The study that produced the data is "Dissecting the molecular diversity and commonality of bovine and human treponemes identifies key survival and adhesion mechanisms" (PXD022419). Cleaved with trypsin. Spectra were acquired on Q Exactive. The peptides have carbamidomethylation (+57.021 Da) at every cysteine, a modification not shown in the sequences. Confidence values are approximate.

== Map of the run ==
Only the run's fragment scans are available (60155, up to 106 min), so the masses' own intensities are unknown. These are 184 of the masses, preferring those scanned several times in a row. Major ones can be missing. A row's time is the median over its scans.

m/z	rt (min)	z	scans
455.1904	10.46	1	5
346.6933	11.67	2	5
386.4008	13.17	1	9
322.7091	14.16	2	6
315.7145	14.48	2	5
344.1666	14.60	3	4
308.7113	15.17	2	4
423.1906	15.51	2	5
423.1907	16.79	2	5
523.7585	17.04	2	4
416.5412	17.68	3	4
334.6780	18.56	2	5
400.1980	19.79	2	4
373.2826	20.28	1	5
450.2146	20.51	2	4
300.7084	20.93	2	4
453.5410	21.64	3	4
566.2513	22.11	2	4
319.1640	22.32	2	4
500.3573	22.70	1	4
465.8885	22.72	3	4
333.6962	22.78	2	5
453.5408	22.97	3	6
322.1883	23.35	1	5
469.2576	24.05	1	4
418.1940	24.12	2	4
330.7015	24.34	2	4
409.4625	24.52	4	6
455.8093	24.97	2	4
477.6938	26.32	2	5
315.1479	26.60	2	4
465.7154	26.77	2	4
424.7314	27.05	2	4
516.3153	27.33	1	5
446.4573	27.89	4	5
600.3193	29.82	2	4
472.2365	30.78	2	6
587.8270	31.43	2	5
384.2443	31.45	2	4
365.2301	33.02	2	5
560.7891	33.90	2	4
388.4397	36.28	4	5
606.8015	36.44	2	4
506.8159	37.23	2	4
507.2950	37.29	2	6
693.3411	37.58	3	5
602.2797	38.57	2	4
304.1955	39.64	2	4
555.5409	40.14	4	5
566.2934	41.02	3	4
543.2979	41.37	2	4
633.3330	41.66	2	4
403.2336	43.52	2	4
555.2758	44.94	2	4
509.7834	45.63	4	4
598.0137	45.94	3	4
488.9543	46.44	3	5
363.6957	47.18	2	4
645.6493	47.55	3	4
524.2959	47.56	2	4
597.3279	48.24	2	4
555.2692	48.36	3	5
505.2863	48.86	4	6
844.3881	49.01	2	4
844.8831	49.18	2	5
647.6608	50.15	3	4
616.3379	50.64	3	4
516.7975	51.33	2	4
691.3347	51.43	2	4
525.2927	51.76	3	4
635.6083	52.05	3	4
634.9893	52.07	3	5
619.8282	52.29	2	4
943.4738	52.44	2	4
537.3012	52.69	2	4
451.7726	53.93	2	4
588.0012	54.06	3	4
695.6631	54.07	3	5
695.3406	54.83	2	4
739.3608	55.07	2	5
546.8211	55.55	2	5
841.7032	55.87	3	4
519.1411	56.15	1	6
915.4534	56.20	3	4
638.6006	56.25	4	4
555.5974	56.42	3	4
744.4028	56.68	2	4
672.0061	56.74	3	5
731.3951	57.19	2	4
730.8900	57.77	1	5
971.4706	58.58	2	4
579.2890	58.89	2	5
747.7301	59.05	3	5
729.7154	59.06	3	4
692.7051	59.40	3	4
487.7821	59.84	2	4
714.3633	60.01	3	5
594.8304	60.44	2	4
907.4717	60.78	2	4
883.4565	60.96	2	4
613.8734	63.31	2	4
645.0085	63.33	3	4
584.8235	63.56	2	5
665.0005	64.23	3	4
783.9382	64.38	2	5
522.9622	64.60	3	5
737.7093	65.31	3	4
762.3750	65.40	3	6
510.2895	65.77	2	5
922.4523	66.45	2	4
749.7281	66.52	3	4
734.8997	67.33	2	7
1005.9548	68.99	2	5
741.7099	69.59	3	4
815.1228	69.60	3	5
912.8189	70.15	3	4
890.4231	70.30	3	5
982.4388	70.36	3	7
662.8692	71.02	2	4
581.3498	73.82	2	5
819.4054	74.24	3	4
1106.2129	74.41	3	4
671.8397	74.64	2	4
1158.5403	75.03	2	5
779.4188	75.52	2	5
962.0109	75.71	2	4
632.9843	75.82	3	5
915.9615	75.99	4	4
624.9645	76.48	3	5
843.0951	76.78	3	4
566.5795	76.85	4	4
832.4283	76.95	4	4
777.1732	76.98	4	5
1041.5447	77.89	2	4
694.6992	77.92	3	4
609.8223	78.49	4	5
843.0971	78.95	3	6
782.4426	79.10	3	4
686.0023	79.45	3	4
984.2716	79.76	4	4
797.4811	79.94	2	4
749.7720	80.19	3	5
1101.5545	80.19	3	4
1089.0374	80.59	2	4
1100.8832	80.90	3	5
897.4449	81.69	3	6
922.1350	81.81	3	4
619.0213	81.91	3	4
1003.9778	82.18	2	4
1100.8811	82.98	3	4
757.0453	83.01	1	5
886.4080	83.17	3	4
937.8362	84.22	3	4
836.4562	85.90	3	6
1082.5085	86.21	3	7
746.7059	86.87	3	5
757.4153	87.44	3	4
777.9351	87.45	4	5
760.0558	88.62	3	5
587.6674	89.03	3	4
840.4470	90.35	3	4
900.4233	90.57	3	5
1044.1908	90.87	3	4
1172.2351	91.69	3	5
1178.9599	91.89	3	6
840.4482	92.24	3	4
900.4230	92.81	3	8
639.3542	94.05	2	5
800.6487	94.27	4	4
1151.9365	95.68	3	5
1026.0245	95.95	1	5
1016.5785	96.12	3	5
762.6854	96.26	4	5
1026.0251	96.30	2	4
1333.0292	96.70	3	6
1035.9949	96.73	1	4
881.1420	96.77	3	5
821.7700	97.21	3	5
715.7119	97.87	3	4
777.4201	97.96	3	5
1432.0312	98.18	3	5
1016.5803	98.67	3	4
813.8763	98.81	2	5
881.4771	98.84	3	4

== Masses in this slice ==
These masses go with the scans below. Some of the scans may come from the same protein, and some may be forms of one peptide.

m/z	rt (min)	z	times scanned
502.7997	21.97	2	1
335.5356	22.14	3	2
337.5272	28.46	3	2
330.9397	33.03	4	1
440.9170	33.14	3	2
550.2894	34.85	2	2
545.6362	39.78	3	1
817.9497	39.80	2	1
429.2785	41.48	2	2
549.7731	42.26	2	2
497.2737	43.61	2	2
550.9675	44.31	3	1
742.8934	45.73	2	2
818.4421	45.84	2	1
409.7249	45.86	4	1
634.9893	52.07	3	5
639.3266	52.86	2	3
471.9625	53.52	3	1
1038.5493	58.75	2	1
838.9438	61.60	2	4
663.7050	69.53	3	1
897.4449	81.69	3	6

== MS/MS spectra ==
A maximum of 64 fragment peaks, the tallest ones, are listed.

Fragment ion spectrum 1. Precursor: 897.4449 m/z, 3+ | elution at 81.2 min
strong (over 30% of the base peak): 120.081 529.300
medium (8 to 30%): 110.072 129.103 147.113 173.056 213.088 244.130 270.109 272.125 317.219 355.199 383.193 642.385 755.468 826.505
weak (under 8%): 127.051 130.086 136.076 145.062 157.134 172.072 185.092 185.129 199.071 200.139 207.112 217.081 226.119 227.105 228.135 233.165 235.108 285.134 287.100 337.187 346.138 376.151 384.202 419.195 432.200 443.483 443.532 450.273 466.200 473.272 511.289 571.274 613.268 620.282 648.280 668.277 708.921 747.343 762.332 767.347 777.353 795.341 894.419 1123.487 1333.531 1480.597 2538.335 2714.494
Top hit: DGVFSEFFHVNDADGNLALIPDGIK [fairly high, 90%]
From: NAD(P)-dependent alcohol dehydrogenase (adh, A0A0B7H1Q9, Treponema phagedenis)
Ions assigned:
y5: 529.300
imm(F): 120.081
y3: 317.219
b3: 272.125
y8: 826.505
int PDG: 270.109
a3: 244.130
y7: 755.468
int IPDG: 383.193
y6: 642.385
imm(H): 110.072
b2: 173.056
y1: 147.113
y1-H2O: 129.103
int PD: 213.088
y1-NH3: 130.086
y5-H2O: 511.289
int LA: 185.129
int DGN: 287.100
a2: 145.062
int SE-H2O: 199.071
b4: 419.195
int LA-CO: 157.134
int FS: 235.108
int FS-CO: 207.112
int GN: 172.072
int NL-CO: 200.139
int PD-CO: 185.092
int SE: 217.081
int FH: 285.134
int FHV: 384.202
int NL: 228.135

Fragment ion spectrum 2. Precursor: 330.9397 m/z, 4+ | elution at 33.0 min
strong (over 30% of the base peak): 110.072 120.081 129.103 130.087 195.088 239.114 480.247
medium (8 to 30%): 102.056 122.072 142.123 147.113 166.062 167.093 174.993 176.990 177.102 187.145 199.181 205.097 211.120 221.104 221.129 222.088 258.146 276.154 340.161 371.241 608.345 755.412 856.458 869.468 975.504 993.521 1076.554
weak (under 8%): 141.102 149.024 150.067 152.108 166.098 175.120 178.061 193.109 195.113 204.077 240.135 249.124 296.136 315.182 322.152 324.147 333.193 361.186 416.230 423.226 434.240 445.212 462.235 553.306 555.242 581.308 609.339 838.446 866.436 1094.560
Top hit: LITHTFKGFEK [high, 99%]
From: NAD(P)-dependent alcohol dehydrogenase (adh, A0A0B7H1Q9, Treponema phagedenis)
Ions assigned:
y1-H2O: 129.103
imm(H): 110.072
int TH: 239.114
imm(F): 120.081
y4: 480.247
y1-NH3: 130.087
y1: 147.113
y7: 856.458
y2-H2O: 258.146
y8: 993.521
int GF-CO: 177.102
a2: 199.181
y8-H2O: 975.504
int TF-CO: 221.129
int THT: 340.161
y2: 276.154
y5: 608.345
int GF: 205.097
y6: 755.412
int TH-H2O: 221.104
y9-H2O: 1076.554
imm(E): 102.056
int TH-CO: 211.120
y3: 423.226
int THT-H2O: 322.152
int TFKG: 434.240
y4-H2O: 462.235
int FKG: 333.193
y9: 1094.560
int TF: 249.124
y7-H2O: 838.446

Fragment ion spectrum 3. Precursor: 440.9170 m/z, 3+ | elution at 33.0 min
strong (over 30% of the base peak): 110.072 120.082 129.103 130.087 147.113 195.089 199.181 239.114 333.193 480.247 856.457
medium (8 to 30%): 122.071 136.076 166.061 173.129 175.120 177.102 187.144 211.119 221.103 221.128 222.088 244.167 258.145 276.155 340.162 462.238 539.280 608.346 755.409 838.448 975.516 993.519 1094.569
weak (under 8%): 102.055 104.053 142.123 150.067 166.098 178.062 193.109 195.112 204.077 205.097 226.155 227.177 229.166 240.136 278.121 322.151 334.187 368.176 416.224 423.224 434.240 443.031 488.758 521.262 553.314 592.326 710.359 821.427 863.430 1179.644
Same neutral mass as scan 2, in a different charge state and at about the same time. Recurring here: scan 2's y2, y3, y4, y5, y6, y7, y8 and y9.
Top hit: LITHTFKGFEK [high, 99%]
From: NAD(P)-dependent alcohol dehydrogenase (adh, A0A0B7H1Q9, Treponema phagedenis)
Ions assigned:
imm(H): 110.072
y1-H2O: 129.103
int TH: 239.114
a2: 199.181
imm(F): 120.082
y7: 856.457
y1: 147.113
y1-NH3: 130.087
y4: 480.247
int FKG: 333.193
y8: 993.519
y2-H2O: 258.145
y8-H2O: 975.516
y5: 608.346
y6: 755.409
int TH-H2O: 221.103
y7-H2O: 838.448
int THT: 340.162
int GF-CO: 177.102
y4-H2O: 462.238
y9: 1094.569
y2: 276.155
int TH-CO: 211.119
y9-NH3++: 539.280
imm(E): 102.055
int THT-H2O: 322.151
int TFKG: 434.240
y3: 423.224
int GF: 205.097
b2: 227.177

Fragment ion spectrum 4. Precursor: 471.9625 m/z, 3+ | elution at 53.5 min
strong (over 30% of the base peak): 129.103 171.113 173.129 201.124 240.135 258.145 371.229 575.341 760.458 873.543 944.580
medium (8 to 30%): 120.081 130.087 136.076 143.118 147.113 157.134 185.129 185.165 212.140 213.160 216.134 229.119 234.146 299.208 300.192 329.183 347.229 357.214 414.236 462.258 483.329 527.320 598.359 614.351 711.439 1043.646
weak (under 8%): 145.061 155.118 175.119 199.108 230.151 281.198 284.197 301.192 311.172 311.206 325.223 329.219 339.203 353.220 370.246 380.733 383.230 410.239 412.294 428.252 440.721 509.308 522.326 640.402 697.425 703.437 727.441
Top hit: LGSLVAIGKLDLSK [high, 99%]
From: NAD(P)-dependent alcohol dehydrogenase (adh, A0A0B7H1Q9, Treponema phagedenis)
Ions assigned:
b3-H2O: 240.135
y7: 760.458
y9: 944.580
y1-H2O: 129.103
y8: 873.543
b2: 171.113
int SL-CO: 173.129
b3: 258.145
b4: 371.229
int SL: 201.124
y5: 575.341
a2: 143.118
y4: 462.258
y2: 234.146
y1: 147.113
int GKLD: 414.236
int LV-CO: 185.165
int AI-CO: 157.134
y3: 347.229
y1-NH3: 130.087
y10: 1043.646
int SLV: 300.192
int KLD: 357.214
b8: 711.439
int LV: 213.160
y2-H2O: 216.134
int AI: 185.129
int IGK: 299.208
int LD: 229.119
y3-H2O: 329.219
int GS: 145.061
int LVA: 284.197
y6: 703.437
y10++: 522.326
a3: 230.151
b4-H2O: 353.220
y7++: 380.733
int AIGK: 370.246
int IGKL: 412.294

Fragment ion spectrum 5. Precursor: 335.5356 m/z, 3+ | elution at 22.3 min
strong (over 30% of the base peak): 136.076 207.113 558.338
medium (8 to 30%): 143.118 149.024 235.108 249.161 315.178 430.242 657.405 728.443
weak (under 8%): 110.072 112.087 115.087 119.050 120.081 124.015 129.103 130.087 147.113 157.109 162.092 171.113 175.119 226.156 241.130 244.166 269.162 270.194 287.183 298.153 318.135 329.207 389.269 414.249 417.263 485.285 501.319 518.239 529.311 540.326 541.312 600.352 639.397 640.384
Top hit: IYAVGTRPK [high, 99%]
From: NAD(P)-dependent alcohol dehydrogenase (adh, A0A0B7H1Q9, Treponema phagedenis)
Ions assigned:
imm(Y): 136.076
y5: 558.338
int YA-CO: 207.113
int AV-CO: 143.118
y6: 657.405
y7: 728.443
int YA: 235.108
int GTR: 315.178
a2: 249.161
y5-NH3: 541.312
y1-H2O: 129.103
int VGTR: 414.249
y2: 244.166
y4: 501.319
y6-NH3: 640.384
imm(R-NH3): 112.087
y1: 147.113
int AV: 171.113
y6++: 329.207
y1-NH3: 130.087
y5-H2O: 540.326
y2-H2O: 226.156
y6-H2O: 639.397

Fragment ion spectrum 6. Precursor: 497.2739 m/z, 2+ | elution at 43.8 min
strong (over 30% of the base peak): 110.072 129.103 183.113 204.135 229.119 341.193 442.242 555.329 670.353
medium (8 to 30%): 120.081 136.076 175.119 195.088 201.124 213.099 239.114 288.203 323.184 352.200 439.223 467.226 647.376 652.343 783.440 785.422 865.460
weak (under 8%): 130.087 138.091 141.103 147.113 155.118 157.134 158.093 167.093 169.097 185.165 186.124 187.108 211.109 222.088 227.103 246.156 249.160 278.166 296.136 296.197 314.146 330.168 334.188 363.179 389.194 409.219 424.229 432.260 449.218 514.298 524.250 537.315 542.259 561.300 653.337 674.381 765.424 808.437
Top hit: [Gln->pyro-Glu]-QVLDLTHGK [high, 99%]
From: NAD(P)-dependent alcohol dehydrogenase (adh, A0A0B7H1Q9, Treponema phagedenis)
Ions assigned:
y6: 670.353
a2: 183.113
y3: 341.193
imm(H): 110.072
y4: 442.242
y5: 555.329
int LD: 229.119
y1-H2O: 129.103
y2: 204.135
int TH: 239.114
int LD-CO: 201.124
int HG: 195.088
y7: 783.440
b4: 439.223
y6-H2O: 652.343
y3-H2O: 323.184
int DLTH: 467.226
int LTH: 352.200
b2: 211.109
y1: 147.113
y2-H2O: 186.124
y5-H2O: 537.315
y6-NH3: 653.337
int HG-CO: 167.093
y4-H2O: 424.229
y1-NH3: 130.087
int THG: 296.136
a3: 296.197
y7-H2O: 765.424
int LTH-H2O: 334.188
y2-NH3: 187.108
int LTHG: 409.219
int DLT: 330.168
y5++: 278.166

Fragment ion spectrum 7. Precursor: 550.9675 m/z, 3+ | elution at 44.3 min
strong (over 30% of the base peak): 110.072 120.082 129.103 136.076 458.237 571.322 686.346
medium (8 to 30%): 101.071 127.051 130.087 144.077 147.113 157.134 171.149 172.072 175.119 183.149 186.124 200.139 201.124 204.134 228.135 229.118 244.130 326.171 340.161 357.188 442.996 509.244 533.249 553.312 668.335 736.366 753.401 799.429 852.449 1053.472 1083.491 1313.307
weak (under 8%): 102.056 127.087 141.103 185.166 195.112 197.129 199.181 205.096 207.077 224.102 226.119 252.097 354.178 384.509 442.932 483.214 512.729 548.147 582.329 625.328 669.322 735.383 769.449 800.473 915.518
Top hit: NGPIDKQVLDLTH[Oxidation]GK [fairly high, 90%]
From: NAD(P)-dependent alcohol dehydrogenase (adh, A0A0B7H1Q9, Treponema phagedenis)
Ions assigned:
y1-H2O: 129.103
y6: 686.346
y4: 458.237
y5: 571.322
imm(H): 110.072
y1: 147.113
y3-NH3: 340.161
y2: 204.134
int ID-CO: 201.124
y2-H2O: 186.124
y1-NH3: 130.087
a2: 144.077
y7: 799.429
int QV-CO: 200.139
int PID: 326.171
b2: 172.072
int ID: 229.118
int DK: 244.130
y3: 357.188
b8: 852.449
b7: 753.401
imm(Q): 101.071
y6-H2O: 668.335
int QV: 228.135
b7-NH3: 736.366
y5-H2O: 553.312
int PIDKQ: 582.329
b7-H2O: 735.383
b6: 625.328
b3-NH3: 252.097
y6-NH3: 669.322

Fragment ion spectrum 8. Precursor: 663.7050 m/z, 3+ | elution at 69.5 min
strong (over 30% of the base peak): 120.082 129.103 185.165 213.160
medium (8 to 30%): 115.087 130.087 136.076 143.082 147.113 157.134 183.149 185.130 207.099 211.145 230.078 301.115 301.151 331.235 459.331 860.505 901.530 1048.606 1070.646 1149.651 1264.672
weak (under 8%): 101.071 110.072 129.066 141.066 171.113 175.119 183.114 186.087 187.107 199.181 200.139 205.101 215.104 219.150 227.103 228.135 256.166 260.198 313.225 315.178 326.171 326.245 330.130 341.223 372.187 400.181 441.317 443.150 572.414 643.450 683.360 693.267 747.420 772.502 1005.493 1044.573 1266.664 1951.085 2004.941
Top hit: VIIAGGDVDTFEEAIKALK [high, 99%]
From: NAD(P)-dependent alcohol dehydrogenase (adh, A0A0B7H1Q9, Treponema phagedenis)
Ions assigned:
a2: 185.165
b2: 213.160
imm(F): 120.082
y1-H2O: 129.103
int IA-CO: 157.134
y1: 147.113
int AGGD: 301.115
y4: 459.331
y11: 1264.672
y10: 1149.651
y1-NH3: 130.087
int IA: 185.130
int GGD: 230.078
y8: 901.530
y3: 331.235
y9: 1048.606
int AG-CO: 101.071
int AGG: 186.087
y2: 260.198
int KA: 200.139
int DVD: 330.130
int DV-CO: 187.107
int AG: 129.066
y6: 643.450
y3-H2O: 313.225
int DV: 215.104
b3: 326.245
y5: 572.414
y7: 772.502
y4-H2O: 441.317

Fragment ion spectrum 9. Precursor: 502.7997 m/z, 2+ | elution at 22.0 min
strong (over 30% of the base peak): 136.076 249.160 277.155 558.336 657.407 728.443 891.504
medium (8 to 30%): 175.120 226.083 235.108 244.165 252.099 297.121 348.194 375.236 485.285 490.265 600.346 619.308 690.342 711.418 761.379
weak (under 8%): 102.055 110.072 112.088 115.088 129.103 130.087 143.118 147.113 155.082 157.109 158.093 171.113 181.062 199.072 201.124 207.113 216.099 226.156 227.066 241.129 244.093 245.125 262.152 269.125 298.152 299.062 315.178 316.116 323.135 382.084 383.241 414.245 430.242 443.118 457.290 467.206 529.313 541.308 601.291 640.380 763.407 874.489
The same neutral mass as scan 5, in a different charge state and at about the same time. Shared peaks include that scan's y1, y2, y5, y6 and y7.
Top hit: IYAVGTRPK [high, 99%]
From: NAD(P)-dependent alcohol dehydrogenase (adh, A0A0B7H1Q9, Treponema phagedenis)
Ions assigned:
y7: 728.443
imm(Y): 136.076
a2: 249.160
y5: 558.336
b2: 277.155
y6: 657.407
y8: 891.504
b3: 348.194
int YA: 235.108
y2: 244.165
y7-NH3: 711.418
int GTR: 315.178
int YA-CO: 207.113
int AV-CO: 143.118
y1-H2O: 129.103
y5-NH3: 541.308
imm(R-NH3): 112.088
int VGTR: 414.245
int AV: 171.113
y1: 147.113
y6-NH3: 640.380
y2-H2O: 226.156
y1-NH3: 130.087
y3-NH3: 383.241
y8-NH3: 874.489
Probable co-eluting peptide: ENAAEDISR, 2+, precursor 502.74. Ions: y1 175.120, b2 244.093, y2 262.152, y3 375.236, y4 490.265, y5 619.308, y6 690.342, y7 761.379

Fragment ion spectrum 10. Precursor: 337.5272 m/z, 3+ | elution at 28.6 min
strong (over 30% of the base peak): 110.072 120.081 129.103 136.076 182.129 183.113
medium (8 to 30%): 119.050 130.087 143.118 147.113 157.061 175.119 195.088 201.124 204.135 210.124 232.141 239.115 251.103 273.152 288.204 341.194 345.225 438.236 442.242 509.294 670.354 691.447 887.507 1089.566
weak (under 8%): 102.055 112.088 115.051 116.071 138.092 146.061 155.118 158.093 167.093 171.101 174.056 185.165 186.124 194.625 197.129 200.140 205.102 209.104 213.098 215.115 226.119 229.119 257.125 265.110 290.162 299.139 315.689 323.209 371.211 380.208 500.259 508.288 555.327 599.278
Compared with scan 6, this peptide measures about 17.03 Da heavier. Recurring here: that scan's y1, y2, y3, y4, y5 and y6.
Top hit: QVLDLTHGK [high, 99%]
From: NAD(P)-dependent alcohol dehydrogenase (adh, A0A0B7H1Q9, Treponema phagedenis)
Ions assigned:
imm(H): 110.072
y1-H2O: 129.103
b4-H2O: 438.236
y3: 341.194
y6: 670.354
y4: 442.242
y2: 204.135
y1: 147.113
b2-H2O: 210.124
y1-NH3: 130.087
y5: 555.327
a2: 200.140
y2-H2O: 186.124
b3-H2O: 323.209
y3++: 171.101

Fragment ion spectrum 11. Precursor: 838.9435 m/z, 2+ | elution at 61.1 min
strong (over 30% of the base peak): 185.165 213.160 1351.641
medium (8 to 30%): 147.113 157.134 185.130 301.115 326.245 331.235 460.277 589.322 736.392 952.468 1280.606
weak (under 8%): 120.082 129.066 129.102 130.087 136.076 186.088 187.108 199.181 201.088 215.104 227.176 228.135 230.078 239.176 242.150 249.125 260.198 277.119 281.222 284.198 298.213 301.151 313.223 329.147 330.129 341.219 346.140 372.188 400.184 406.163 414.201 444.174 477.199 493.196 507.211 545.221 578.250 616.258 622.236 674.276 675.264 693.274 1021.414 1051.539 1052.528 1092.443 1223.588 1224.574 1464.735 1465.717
Compared with scan 8, the neutral mass is about 312.22 Da lighter. Shared peaks include scan 8's b2, b3, y1, y2 and y3. Shifted by that mass: that scan's y7 to 460.277 (y4 here), y8 to 589.322 (y5 here), y9 to 736.392 (y6 here), y11 to 952.468 (y8 here).
Top hit: VIIAGGDVDTFEEAIK [high, 99%]
From: NAD(P)-dependent alcohol dehydrogenase (adh, A0A0B7H1Q9, Treponema phagedenis)
Ions assigned:
b2: 213.160
a2: 185.165
y13: 1351.641
y12: 1280.606
y8: 952.468
b3: 326.245
int IA-CO: 157.134
int IA: 185.130
y4: 460.277
int AGGD: 301.115
y1: 147.113
y5: 589.322
y6: 736.392
y3: 331.235
imm(F): 120.082
int II-CO: 199.181
y9: 1051.539
int DVD: 330.129
y14: 1464.735
y11: 1223.588
int GGD: 230.078
y1-H2O: 129.102
int FE: 277.119
y1-NH3: 130.087
y2: 260.198
int II: 227.176
int TF: 249.125
int FEEA: 477.199
int GGDV: 329.147
y3-H2O: 313.223
int TFEE: 507.211
int DTFE: 493.196
int FEE: 406.163
int IAG: 242.150
int IIA: 298.213
int EA: 201.088
int DV: 215.104
int AG: 129.066
int AGG: 186.088
int DV-CO: 187.108

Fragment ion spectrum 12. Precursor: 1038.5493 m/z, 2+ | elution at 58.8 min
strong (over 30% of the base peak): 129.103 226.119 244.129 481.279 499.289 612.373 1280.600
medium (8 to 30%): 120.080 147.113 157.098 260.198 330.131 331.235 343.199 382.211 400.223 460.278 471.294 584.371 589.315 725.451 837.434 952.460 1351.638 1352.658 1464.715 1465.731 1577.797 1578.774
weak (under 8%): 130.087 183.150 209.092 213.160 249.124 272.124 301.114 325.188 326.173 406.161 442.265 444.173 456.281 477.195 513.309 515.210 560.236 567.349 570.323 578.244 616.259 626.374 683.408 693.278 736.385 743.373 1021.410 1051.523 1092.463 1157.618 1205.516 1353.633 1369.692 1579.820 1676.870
Relative to scan 11, the neutral mass is about 399.21 Da heavier. The peaks in common include scan 11's y4, y5, y6, y8, y9, y12, y13 and y14. Shifted by that mass: that scan's b2 to 612.373 (b6 here), b3 to 725.451 (b7 here).
Top hit: GVDKVIIAGGDVDTFEEAIK [high, 99%]
From: NAD(P)-dependent alcohol dehydrogenase (adh, A0A0B7H1Q9, Treponema phagedenis)
Ions assigned:
b5: 499.289
a2: 129.103
a3: 244.129
b5-H2O: 481.279
b6: 612.373
y12: 1280.600
y13: 1351.638
y14 isotope: 1465.731
b4: 400.223
y7: 837.434
y1: 147.113
y4: 460.278
a5: 471.294
y14: 1464.715
y15: 1577.797
b4-H2O: 382.211
b2: 157.098
b7: 725.451
y5: 589.315
int DVD: 330.131
imm(F): 120.080
y3: 331.235
int VDK: 343.199
y8: 952.460
y2: 260.198
int AGGD: 301.114
b3: 272.124
y16: 1676.870
y1-NH3: 130.087
y4-H2O: 442.265
y6: 736.385
int VI: 213.160
int TF: 249.124
int FEE: 406.161
y9: 1051.523
int FEEA: 477.195
int DKVI: 456.281

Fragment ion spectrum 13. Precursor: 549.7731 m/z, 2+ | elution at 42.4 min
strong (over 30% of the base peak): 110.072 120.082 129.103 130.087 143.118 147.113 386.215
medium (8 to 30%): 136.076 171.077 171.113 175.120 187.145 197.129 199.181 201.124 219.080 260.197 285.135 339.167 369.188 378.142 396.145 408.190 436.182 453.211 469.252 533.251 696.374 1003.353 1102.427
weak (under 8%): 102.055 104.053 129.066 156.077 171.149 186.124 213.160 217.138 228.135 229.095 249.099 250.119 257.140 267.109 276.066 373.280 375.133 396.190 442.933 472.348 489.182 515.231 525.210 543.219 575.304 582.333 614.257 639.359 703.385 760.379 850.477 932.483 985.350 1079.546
Top hit: [Gln->pyro-Glu]-QINGGLM[Oxidation]PGGR [high, 99%]
From: NAD(P)-dependent alcohol dehydrogenase (adh, A0A0B7H1Q9, Treponema phagedenis)
Ions assigned:
y4: 386.215
b5: 453.211
a2: 197.129
y5: 533.251
b3: 339.167
y5-CH4SO: 469.252
y1: 175.120
b5-NH3: 436.182
y4-NH3: 369.188
y7-CH4SO: 639.359
b4: 396.190
imm(M): 104.053
y8: 760.379

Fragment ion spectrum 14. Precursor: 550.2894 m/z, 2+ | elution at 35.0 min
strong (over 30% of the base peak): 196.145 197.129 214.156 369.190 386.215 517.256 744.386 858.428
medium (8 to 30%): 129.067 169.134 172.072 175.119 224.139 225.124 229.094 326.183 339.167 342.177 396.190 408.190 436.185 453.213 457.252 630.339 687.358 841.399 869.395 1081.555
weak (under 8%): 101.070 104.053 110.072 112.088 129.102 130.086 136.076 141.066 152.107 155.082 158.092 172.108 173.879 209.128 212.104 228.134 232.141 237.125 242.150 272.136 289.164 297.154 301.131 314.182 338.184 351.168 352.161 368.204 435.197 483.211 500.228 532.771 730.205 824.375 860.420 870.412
Top hit: QINGGLMPGGR [high, 99%]
From: NAD(P)-dependent alcohol dehydrogenase (adh, A0A0B7H1Q9, Treponema phagedenis)
Ions assigned:
y9: 858.428
y4: 386.215
a2: 214.156
y4-NH3: 369.190
y8: 744.386
y5: 517.256
b4-NH3: 396.190
y9-NH3: 841.399
b5-NH3: 453.213
y1: 175.119
int NGG: 229.094
y7: 687.358
y6: 630.339
b2-H2O: 224.139
b3-NH3: 339.167
int NG: 172.072
b2-NH3: 225.124
int INGG: 342.177
a1: 101.070
b2: 242.150
y1-NH3: 158.092
imm(M): 104.053
b3-H2O: 338.184
int PGG: 212.104
imm(R-NH3): 112.088
y3-NH3: 272.136
int IN: 228.134
y2: 232.141
y3: 289.164
y5-NH3: 500.228
int PG: 155.082
y4-H2O: 368.204

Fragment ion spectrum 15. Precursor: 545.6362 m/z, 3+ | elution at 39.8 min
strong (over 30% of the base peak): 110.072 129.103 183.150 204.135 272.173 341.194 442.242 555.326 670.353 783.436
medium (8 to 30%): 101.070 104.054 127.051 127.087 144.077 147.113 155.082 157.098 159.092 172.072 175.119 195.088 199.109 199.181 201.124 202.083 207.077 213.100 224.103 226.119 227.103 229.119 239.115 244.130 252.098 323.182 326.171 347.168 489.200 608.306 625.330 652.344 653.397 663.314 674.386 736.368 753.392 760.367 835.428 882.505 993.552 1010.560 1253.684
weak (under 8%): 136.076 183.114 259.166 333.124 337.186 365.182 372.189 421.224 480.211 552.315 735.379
Against scan 7, the neutral mass is about 15.99 Da lighter. Shared peaks include scan 7's b2, b6, b7, y1 and y2. Moved by the same mass: scan 7's y3 to 341.194, y4 to 442.242, y5 to 555.326, y6 to 670.353, y7 to 783.436.
Top hit: NGPIDKQVLDLTHGK [high, 99%]
From: NAD(P)-dependent alcohol dehydrogenase (adh, A0A0B7H1Q9, Treponema phagedenis)
Ions assigned:
imm(H): 110.072
y6: 670.353
y3: 341.194
y1-H2O: 129.103
y7: 783.436
y4: 442.242
y2: 204.135
y5: 555.326
int HG: 195.088
y8: 882.505
b7: 753.392
a2: 144.077
imm(Q): 101.070
int TH: 239.115
int DK: 244.130
b2: 172.072
b7-NH3: 736.368
b3-NH3: 252.098
int GP: 155.082
b6: 625.330
int GP-CO: 127.087
int ID-CO: 201.124
int PID: 326.171
y3-H2O: 323.182
y9: 1010.560
y1: 147.113
int ID: 229.119
y11: 1253.684
y6-H2O: 652.344
b8-NH3: 835.428
b6-NH3: 608.306
b5-NH3: 480.211
b7-H2O: 735.379
b4-NH3: 365.182
int DKQ: 372.189

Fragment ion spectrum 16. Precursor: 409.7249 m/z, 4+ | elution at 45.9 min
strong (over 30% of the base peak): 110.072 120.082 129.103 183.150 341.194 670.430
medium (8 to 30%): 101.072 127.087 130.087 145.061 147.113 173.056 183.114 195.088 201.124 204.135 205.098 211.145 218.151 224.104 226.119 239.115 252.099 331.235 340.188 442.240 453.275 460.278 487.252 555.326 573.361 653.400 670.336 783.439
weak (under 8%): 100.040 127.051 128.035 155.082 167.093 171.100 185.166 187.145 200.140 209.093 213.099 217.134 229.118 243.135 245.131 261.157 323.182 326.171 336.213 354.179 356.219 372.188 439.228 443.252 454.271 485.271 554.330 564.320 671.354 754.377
Compared with scan 15, the neutral mass is about 0.98 Da heavier. The peaks in common include that scan's y1, y2, y3, y4, y5 and y7. Shifted by that mass: scan 15's b2 to 173.056, b7 to 754.377.
Top hit: N[Deamidated]GPIDKQVLDLTHGK [high, 98%]
From: NAD(P)-dependent alcohol dehydrogenase (adh, A0A0B7H1Q9, Treponema phagedenis)
Ions assigned:
y1-H2O: 129.103
imm(H): 110.072
y3: 341.194
a2: 145.061
y1: 147.113
y2: 204.135
y4: 442.240
y5: 555.326
y7: 783.439
y1-NH3: 130.087
b2: 173.056
imm(Q): 101.072
b3-H2O: 252.099
int PID: 326.171
int LDLT: 443.252
int DKQ: 372.188
b7: 754.377
y3-H2O: 323.182
y3++: 171.100
int IDKQ: 485.271
int PIDK: 454.271

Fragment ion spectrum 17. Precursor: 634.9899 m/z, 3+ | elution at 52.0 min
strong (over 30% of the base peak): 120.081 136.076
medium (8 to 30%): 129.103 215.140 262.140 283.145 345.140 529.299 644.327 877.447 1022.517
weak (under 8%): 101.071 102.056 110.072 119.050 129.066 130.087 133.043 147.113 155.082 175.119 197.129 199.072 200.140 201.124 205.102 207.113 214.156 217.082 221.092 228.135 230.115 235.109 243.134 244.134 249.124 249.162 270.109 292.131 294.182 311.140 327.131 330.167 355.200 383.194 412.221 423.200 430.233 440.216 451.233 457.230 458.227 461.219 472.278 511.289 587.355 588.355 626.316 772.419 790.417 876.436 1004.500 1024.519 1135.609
Top hit: FYGATDIISYKN[Deamidated]GPIDK [high, 99%]
From: NAD(P)-dependent alcohol dehydrogenase (adh, A0A0B7H1Q9, Treponema phagedenis)
Ions assigned:
imm(F): 120.081
imm(Y): 136.076
a2: 283.145
y1-H2O: 129.103
y5: 529.299
y9: 1022.517
y6: 644.327
y2: 262.140
int GATD: 345.140
y1: 147.113
int IS: 201.124
y10: 1135.609
int GA: 129.066
y1-NH3: 130.087
int GA-CO: 101.071
y4: 472.278
int N[Deamidated]GPI: 383.194
int TD: 217.082
int YG: 221.092
y7: 772.419
y6-H2O: 626.316
int GP: 155.082
b2: 311.140
int TD-H2O: 199.072
y5-H2O: 511.289
y9-H2O: 1004.500
int N[Deamidated]GP: 270.109
int GAT: 230.115
int YGA: 292.131
int TDI: 330.167

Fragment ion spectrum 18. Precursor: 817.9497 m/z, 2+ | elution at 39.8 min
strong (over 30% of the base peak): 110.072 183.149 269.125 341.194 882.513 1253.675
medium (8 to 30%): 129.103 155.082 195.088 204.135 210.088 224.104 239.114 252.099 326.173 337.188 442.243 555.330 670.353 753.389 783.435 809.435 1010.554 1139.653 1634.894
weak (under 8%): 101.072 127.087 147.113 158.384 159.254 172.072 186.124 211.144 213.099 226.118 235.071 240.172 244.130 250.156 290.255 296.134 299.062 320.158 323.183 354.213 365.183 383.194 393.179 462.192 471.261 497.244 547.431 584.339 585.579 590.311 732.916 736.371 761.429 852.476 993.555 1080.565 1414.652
Same neutral mass as scan 15, in a different charge state and at about the same time. Shared peaks include that scan's y3, y4, y5, y6, y7, y8, y9 and y11.
Top hit: NGPIDKQVLDLTHGK [high, 99%]
From: NAD(P)-dependent alcohol dehydrogenase (adh, A0A0B7H1Q9, Treponema phagedenis)
Ions assigned:
imm(H): 110.072
y3: 341.194
int PI-CO: 183.149
y11: 1253.675
b3: 269.125
y8: 882.513
y2: 204.135
y5: 555.330
y4: 442.243
y1-H2O: 129.103
int HG: 195.088
b3-NH3: 252.099
int PID: 326.173
p: 1634.894
y6: 670.353
y7: 783.435
y9: 1010.554
int GP: 155.082
int TH: 239.114
p-NH3++: 809.435
b7: 753.389
y9-NH3: 993.555
int DK: 244.130
b7-NH3: 736.371
b2: 172.072
y3-H2O: 323.183
y1: 147.113
b10: 1080.565
b5: 497.244
y2-H2O: 186.124
int PI: 211.144
int GPID: 383.194
b4-NH3: 365.183
int GP-CO: 127.087
int THG: 296.134
imm(Q): 101.072

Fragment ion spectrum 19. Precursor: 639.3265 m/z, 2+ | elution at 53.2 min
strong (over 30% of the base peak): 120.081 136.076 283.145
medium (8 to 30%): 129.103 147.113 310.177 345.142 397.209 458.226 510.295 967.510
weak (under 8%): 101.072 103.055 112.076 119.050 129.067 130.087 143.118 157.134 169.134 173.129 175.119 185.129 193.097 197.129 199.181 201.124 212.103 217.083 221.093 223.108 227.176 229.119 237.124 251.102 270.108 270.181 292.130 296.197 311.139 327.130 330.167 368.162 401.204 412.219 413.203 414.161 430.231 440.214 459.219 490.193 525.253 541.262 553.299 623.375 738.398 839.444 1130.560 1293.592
Compared with scan 17, this peptide measures about 625.31 Da lighter. Recurring here: that scan's b2 and y1. Moved by the same mass: that scan's y9 to 397.209 (y3 here), y10 to 510.295 (y4 here).
Top hit: FYGATDIISYK [high, 99%]
From: NAD(P)-dependent alcohol dehydrogenase (adh, A0A0B7H1Q9, Treponema phagedenis)
Ions assigned:
imm(F): 120.081
imm(Y): 136.076
a2: 283.145
y3: 397.209
y9: 967.510
y1: 147.113
y1-H2O: 129.103
int GATD: 345.142
y4: 510.295
y2: 310.177
b2: 311.139
int IS-CO: 173.129
b3: 368.162
int IS: 201.124
y1-NH3: 130.087
int YG: 221.093
y5: 623.375
int TDI: 330.167
int GA: 129.067
int SY-CO: 223.108
int TD: 217.083
y7: 839.444
int DI: 229.119
int GA-CO: 101.072
y6: 738.398
int ATDI: 401.204
int YGA: 292.130
int II-CO: 199.181
y10: 1130.560
int SY: 251.102
int II: 227.176
int YG-CO: 193.097

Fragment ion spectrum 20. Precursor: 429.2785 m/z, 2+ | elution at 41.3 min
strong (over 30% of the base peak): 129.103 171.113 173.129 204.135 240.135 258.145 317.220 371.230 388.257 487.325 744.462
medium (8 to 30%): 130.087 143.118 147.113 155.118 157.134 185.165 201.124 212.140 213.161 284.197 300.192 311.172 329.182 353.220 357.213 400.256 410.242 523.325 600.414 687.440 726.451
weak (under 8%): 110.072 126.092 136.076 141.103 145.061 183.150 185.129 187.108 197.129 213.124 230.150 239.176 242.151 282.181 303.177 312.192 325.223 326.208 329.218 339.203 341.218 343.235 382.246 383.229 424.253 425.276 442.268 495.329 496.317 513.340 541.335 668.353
Compared with scan 4, this peptide measures about 556.32 Da lighter. The peaks in common include scan 4's b2, b3, b4 and y1. Shifted by that mass: scan 4's y7 to 204.135 (y2 here), y8 to 317.220 (y3 here), y9 to 388.257 (y4 here), y10 to 487.325 (y5 here).
Top hit: LGSLVAIGK [high, 99%]
From: NAD(P)-dependent alcohol dehydrogenase (adh, A0A0B7H1Q9, Treponema phagedenis)
Ions assigned:
y2: 204.135
y4: 388.257
b2: 171.113
y3: 317.220
b4: 371.230
b3-H2O: 240.135
y1-H2O: 129.103
y8: 744.462
y5: 487.325
b3: 258.145
int SL-CO: 173.129
a2: 143.118
y3-NH3: 300.192
int SL: 201.124
y1: 147.113
y8-H2O: 726.451
b4-H2O: 353.220
int LVA: 284.197
int GSLV: 357.213
y7: 687.440
y1-NH3: 130.087
int AI-CO: 157.134
b6-H2O: 523.325
int LV: 213.161
y6: 600.414
int LV-CO: 185.165
int AI: 185.129
a4: 343.235
y2-NH3: 187.108
a6: 513.340
a3: 230.150
int GS: 145.061
int VAIG: 341.218
b6: 541.335
int AIG: 242.151

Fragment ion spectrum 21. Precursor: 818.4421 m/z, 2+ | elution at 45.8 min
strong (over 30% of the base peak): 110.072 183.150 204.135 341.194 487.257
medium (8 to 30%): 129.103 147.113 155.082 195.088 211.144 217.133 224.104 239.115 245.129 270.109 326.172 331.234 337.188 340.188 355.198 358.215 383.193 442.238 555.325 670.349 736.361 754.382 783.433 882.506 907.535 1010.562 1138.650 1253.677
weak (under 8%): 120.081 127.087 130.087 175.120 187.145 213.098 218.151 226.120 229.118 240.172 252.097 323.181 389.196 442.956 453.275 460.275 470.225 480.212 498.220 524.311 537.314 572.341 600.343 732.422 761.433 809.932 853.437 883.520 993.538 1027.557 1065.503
The same neutral mass as scan 16, in a different charge state and at about the same time. Shared peaks include scan 16's b7, y1, y2, y3, y4, y5 and y7.
Top hit: N[Deamidated]GPIDKQVLDLTHGK [high, 98%]
From: NAD(P)-dependent alcohol dehydrogenase (adh, A0A0B7H1Q9, Treponema phagedenis)
Ions assigned:
imm(H): 110.072
int PI-CO: 183.150
y3: 341.194
y2: 204.135
y11: 1253.677
y1-H2O: 129.103
int HG: 195.088
y4: 442.238
b3: 270.109
int PID: 326.172
y5: 555.325
a4: 355.198
y8: 882.506
y9: 1010.562
y7: 783.433
b4: 383.193
int PI: 211.144
int GP: 155.082
y1: 147.113
y6: 670.349
int TH: 239.115
b7-H2O: 736.361
y10: 1138.650
b7: 754.382
y9-NH3: 993.538
b3-H2O: 252.097
b5-H2O: 480.212
y3-H2O: 323.181
y13++: 732.422
b8: 853.437
b5: 498.220
a5: 470.225
p-NH3++: 809.932
int GP-CO: 127.087
int ID: 229.118
y5-H2O: 537.314
y1-NH3: 130.087

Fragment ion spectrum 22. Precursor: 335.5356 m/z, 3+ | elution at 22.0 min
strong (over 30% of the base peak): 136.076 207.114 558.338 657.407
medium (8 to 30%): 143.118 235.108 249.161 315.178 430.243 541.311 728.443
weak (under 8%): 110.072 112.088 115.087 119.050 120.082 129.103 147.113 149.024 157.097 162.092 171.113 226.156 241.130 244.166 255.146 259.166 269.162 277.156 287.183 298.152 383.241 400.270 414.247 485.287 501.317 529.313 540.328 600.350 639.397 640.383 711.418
The same precursor as scan 5 and at about the same time. Recurring here: scan 5's y1, y2, y4, y5, y6 and y7.
Top hit: IYAVGTRPK [high, 99%]
From: NAD(P)-dependent alcohol dehydrogenase (adh, A0A0B7H1Q9, Treponema phagedenis)
Ions assigned:
imm(Y): 136.076
y5: 558.338
y6: 657.407
int YA-CO: 207.114
int AV-CO: 143.118
y7: 728.443
int YA: 235.108
int GTR: 315.178
y5-NH3: 541.311
a2: 249.161
y2: 244.166
y1-H2O: 129.103
y4: 501.317
int VGTR: 414.247
imm(R-NH3): 112.088
y6-NH3: 640.383
int AV: 171.113
y5-H2O: 540.328
y6-H2O: 639.397
y1: 147.113
y7-NH3: 711.418
y3-NH3: 383.241
y2-H2O: 226.156
y3: 400.270
int VG: 157.097
b2: 277.156

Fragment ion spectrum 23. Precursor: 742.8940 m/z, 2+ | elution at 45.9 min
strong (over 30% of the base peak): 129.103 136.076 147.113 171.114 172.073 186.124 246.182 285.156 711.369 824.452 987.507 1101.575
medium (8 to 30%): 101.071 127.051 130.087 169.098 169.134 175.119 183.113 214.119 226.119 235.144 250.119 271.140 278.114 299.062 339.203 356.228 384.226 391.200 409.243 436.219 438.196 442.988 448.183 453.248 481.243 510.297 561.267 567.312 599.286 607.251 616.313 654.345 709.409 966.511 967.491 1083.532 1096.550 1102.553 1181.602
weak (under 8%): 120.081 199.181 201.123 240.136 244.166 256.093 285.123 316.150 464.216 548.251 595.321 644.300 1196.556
Top hit: IGNVNYLGSGTYVK [high, 99%]
From: NAD(P)-dependent alcohol dehydrogenase (adh, A0A0B7H1Q9, Treponema phagedenis)
Ions assigned:
y7: 711.369
b3: 285.156
y8: 824.452
imm(Y): 136.076
b2: 171.114
y9: 987.507
y1-H2O: 129.103
int NV-CO: 186.124
y1: 147.113
int GN: 172.073
y2: 246.182
y10: 1101.575
y1-NH3: 130.087
a4: 356.228
int NV: 214.119
y3: 409.243
int NY-CO: 250.119
y5: 567.312
int GNV: 271.140
int NY: 278.114
y6: 654.345
b4: 384.226
int NYL: 391.200
y10-H2O: 1083.532
b5-NH3: 481.243
y4: 510.297
b6-NH3: 644.300

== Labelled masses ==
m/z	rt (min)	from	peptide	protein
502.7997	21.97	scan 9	IYAVGTRPK	adh
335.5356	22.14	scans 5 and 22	IYAVGTRPK	adh
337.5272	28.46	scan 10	QVLDLTHGK	adh
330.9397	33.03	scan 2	LITHTFKGFEK	adh
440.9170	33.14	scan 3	LITHTFKGFEK	adh
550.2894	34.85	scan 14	QINGGLMPGGR	adh
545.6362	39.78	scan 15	NGPIDKQVLDLTHGK	adh
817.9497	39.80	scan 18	NGPIDKQVLDLTHGK	adh
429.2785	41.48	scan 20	LGSLVAIGK	adh
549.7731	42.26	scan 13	[Gln->pyro-Glu]-QINGGLM[Oxidation]PGGR	adh
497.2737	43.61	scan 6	[Gln->pyro-Glu]-QVLDLTHGK	adh
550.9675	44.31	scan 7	NGPIDKQVLDLTH[Oxidation]GK	adh
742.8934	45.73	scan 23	IGNVNYLGSGTYVK	adh
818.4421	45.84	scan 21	N[Deamidated]GPIDKQVLDLTHGK	adh
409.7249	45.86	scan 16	N[Deamidated]GPIDKQVLDLTHGK	adh
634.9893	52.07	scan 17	FYGATDIISYKN[Deamidated]GPIDK	adh
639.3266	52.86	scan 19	FYGATDIISYK	adh
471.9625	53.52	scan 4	LGSLVAIGKLDLSK	adh
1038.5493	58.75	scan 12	GVDKVIIAGGDVDTFEEAIK	adh
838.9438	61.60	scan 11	VIIAGGDVDTFEEAIK	adh
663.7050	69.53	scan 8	VIIAGGDVDTFEEAIKALK	adh
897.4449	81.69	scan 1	DGVFSEFFHVNDADGNLALIPDGIK	adh

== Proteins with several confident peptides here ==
- Scans 1, 2, 3, 4, 5, 6, 7, 8, 9, 10, 11, 12, 13, 14, 15, 16, 17, 18, 19, 20, 21, 22 and 23: 14 peptides of NAD(P)-dependent alcohol dehydrogenase (adh, A0A0B7H1Q9, Treponema phagedenis). These scans cover residues 117-141, 194-202, 209-257, 262-275, 289-299 and 305-329 of its 351 residues.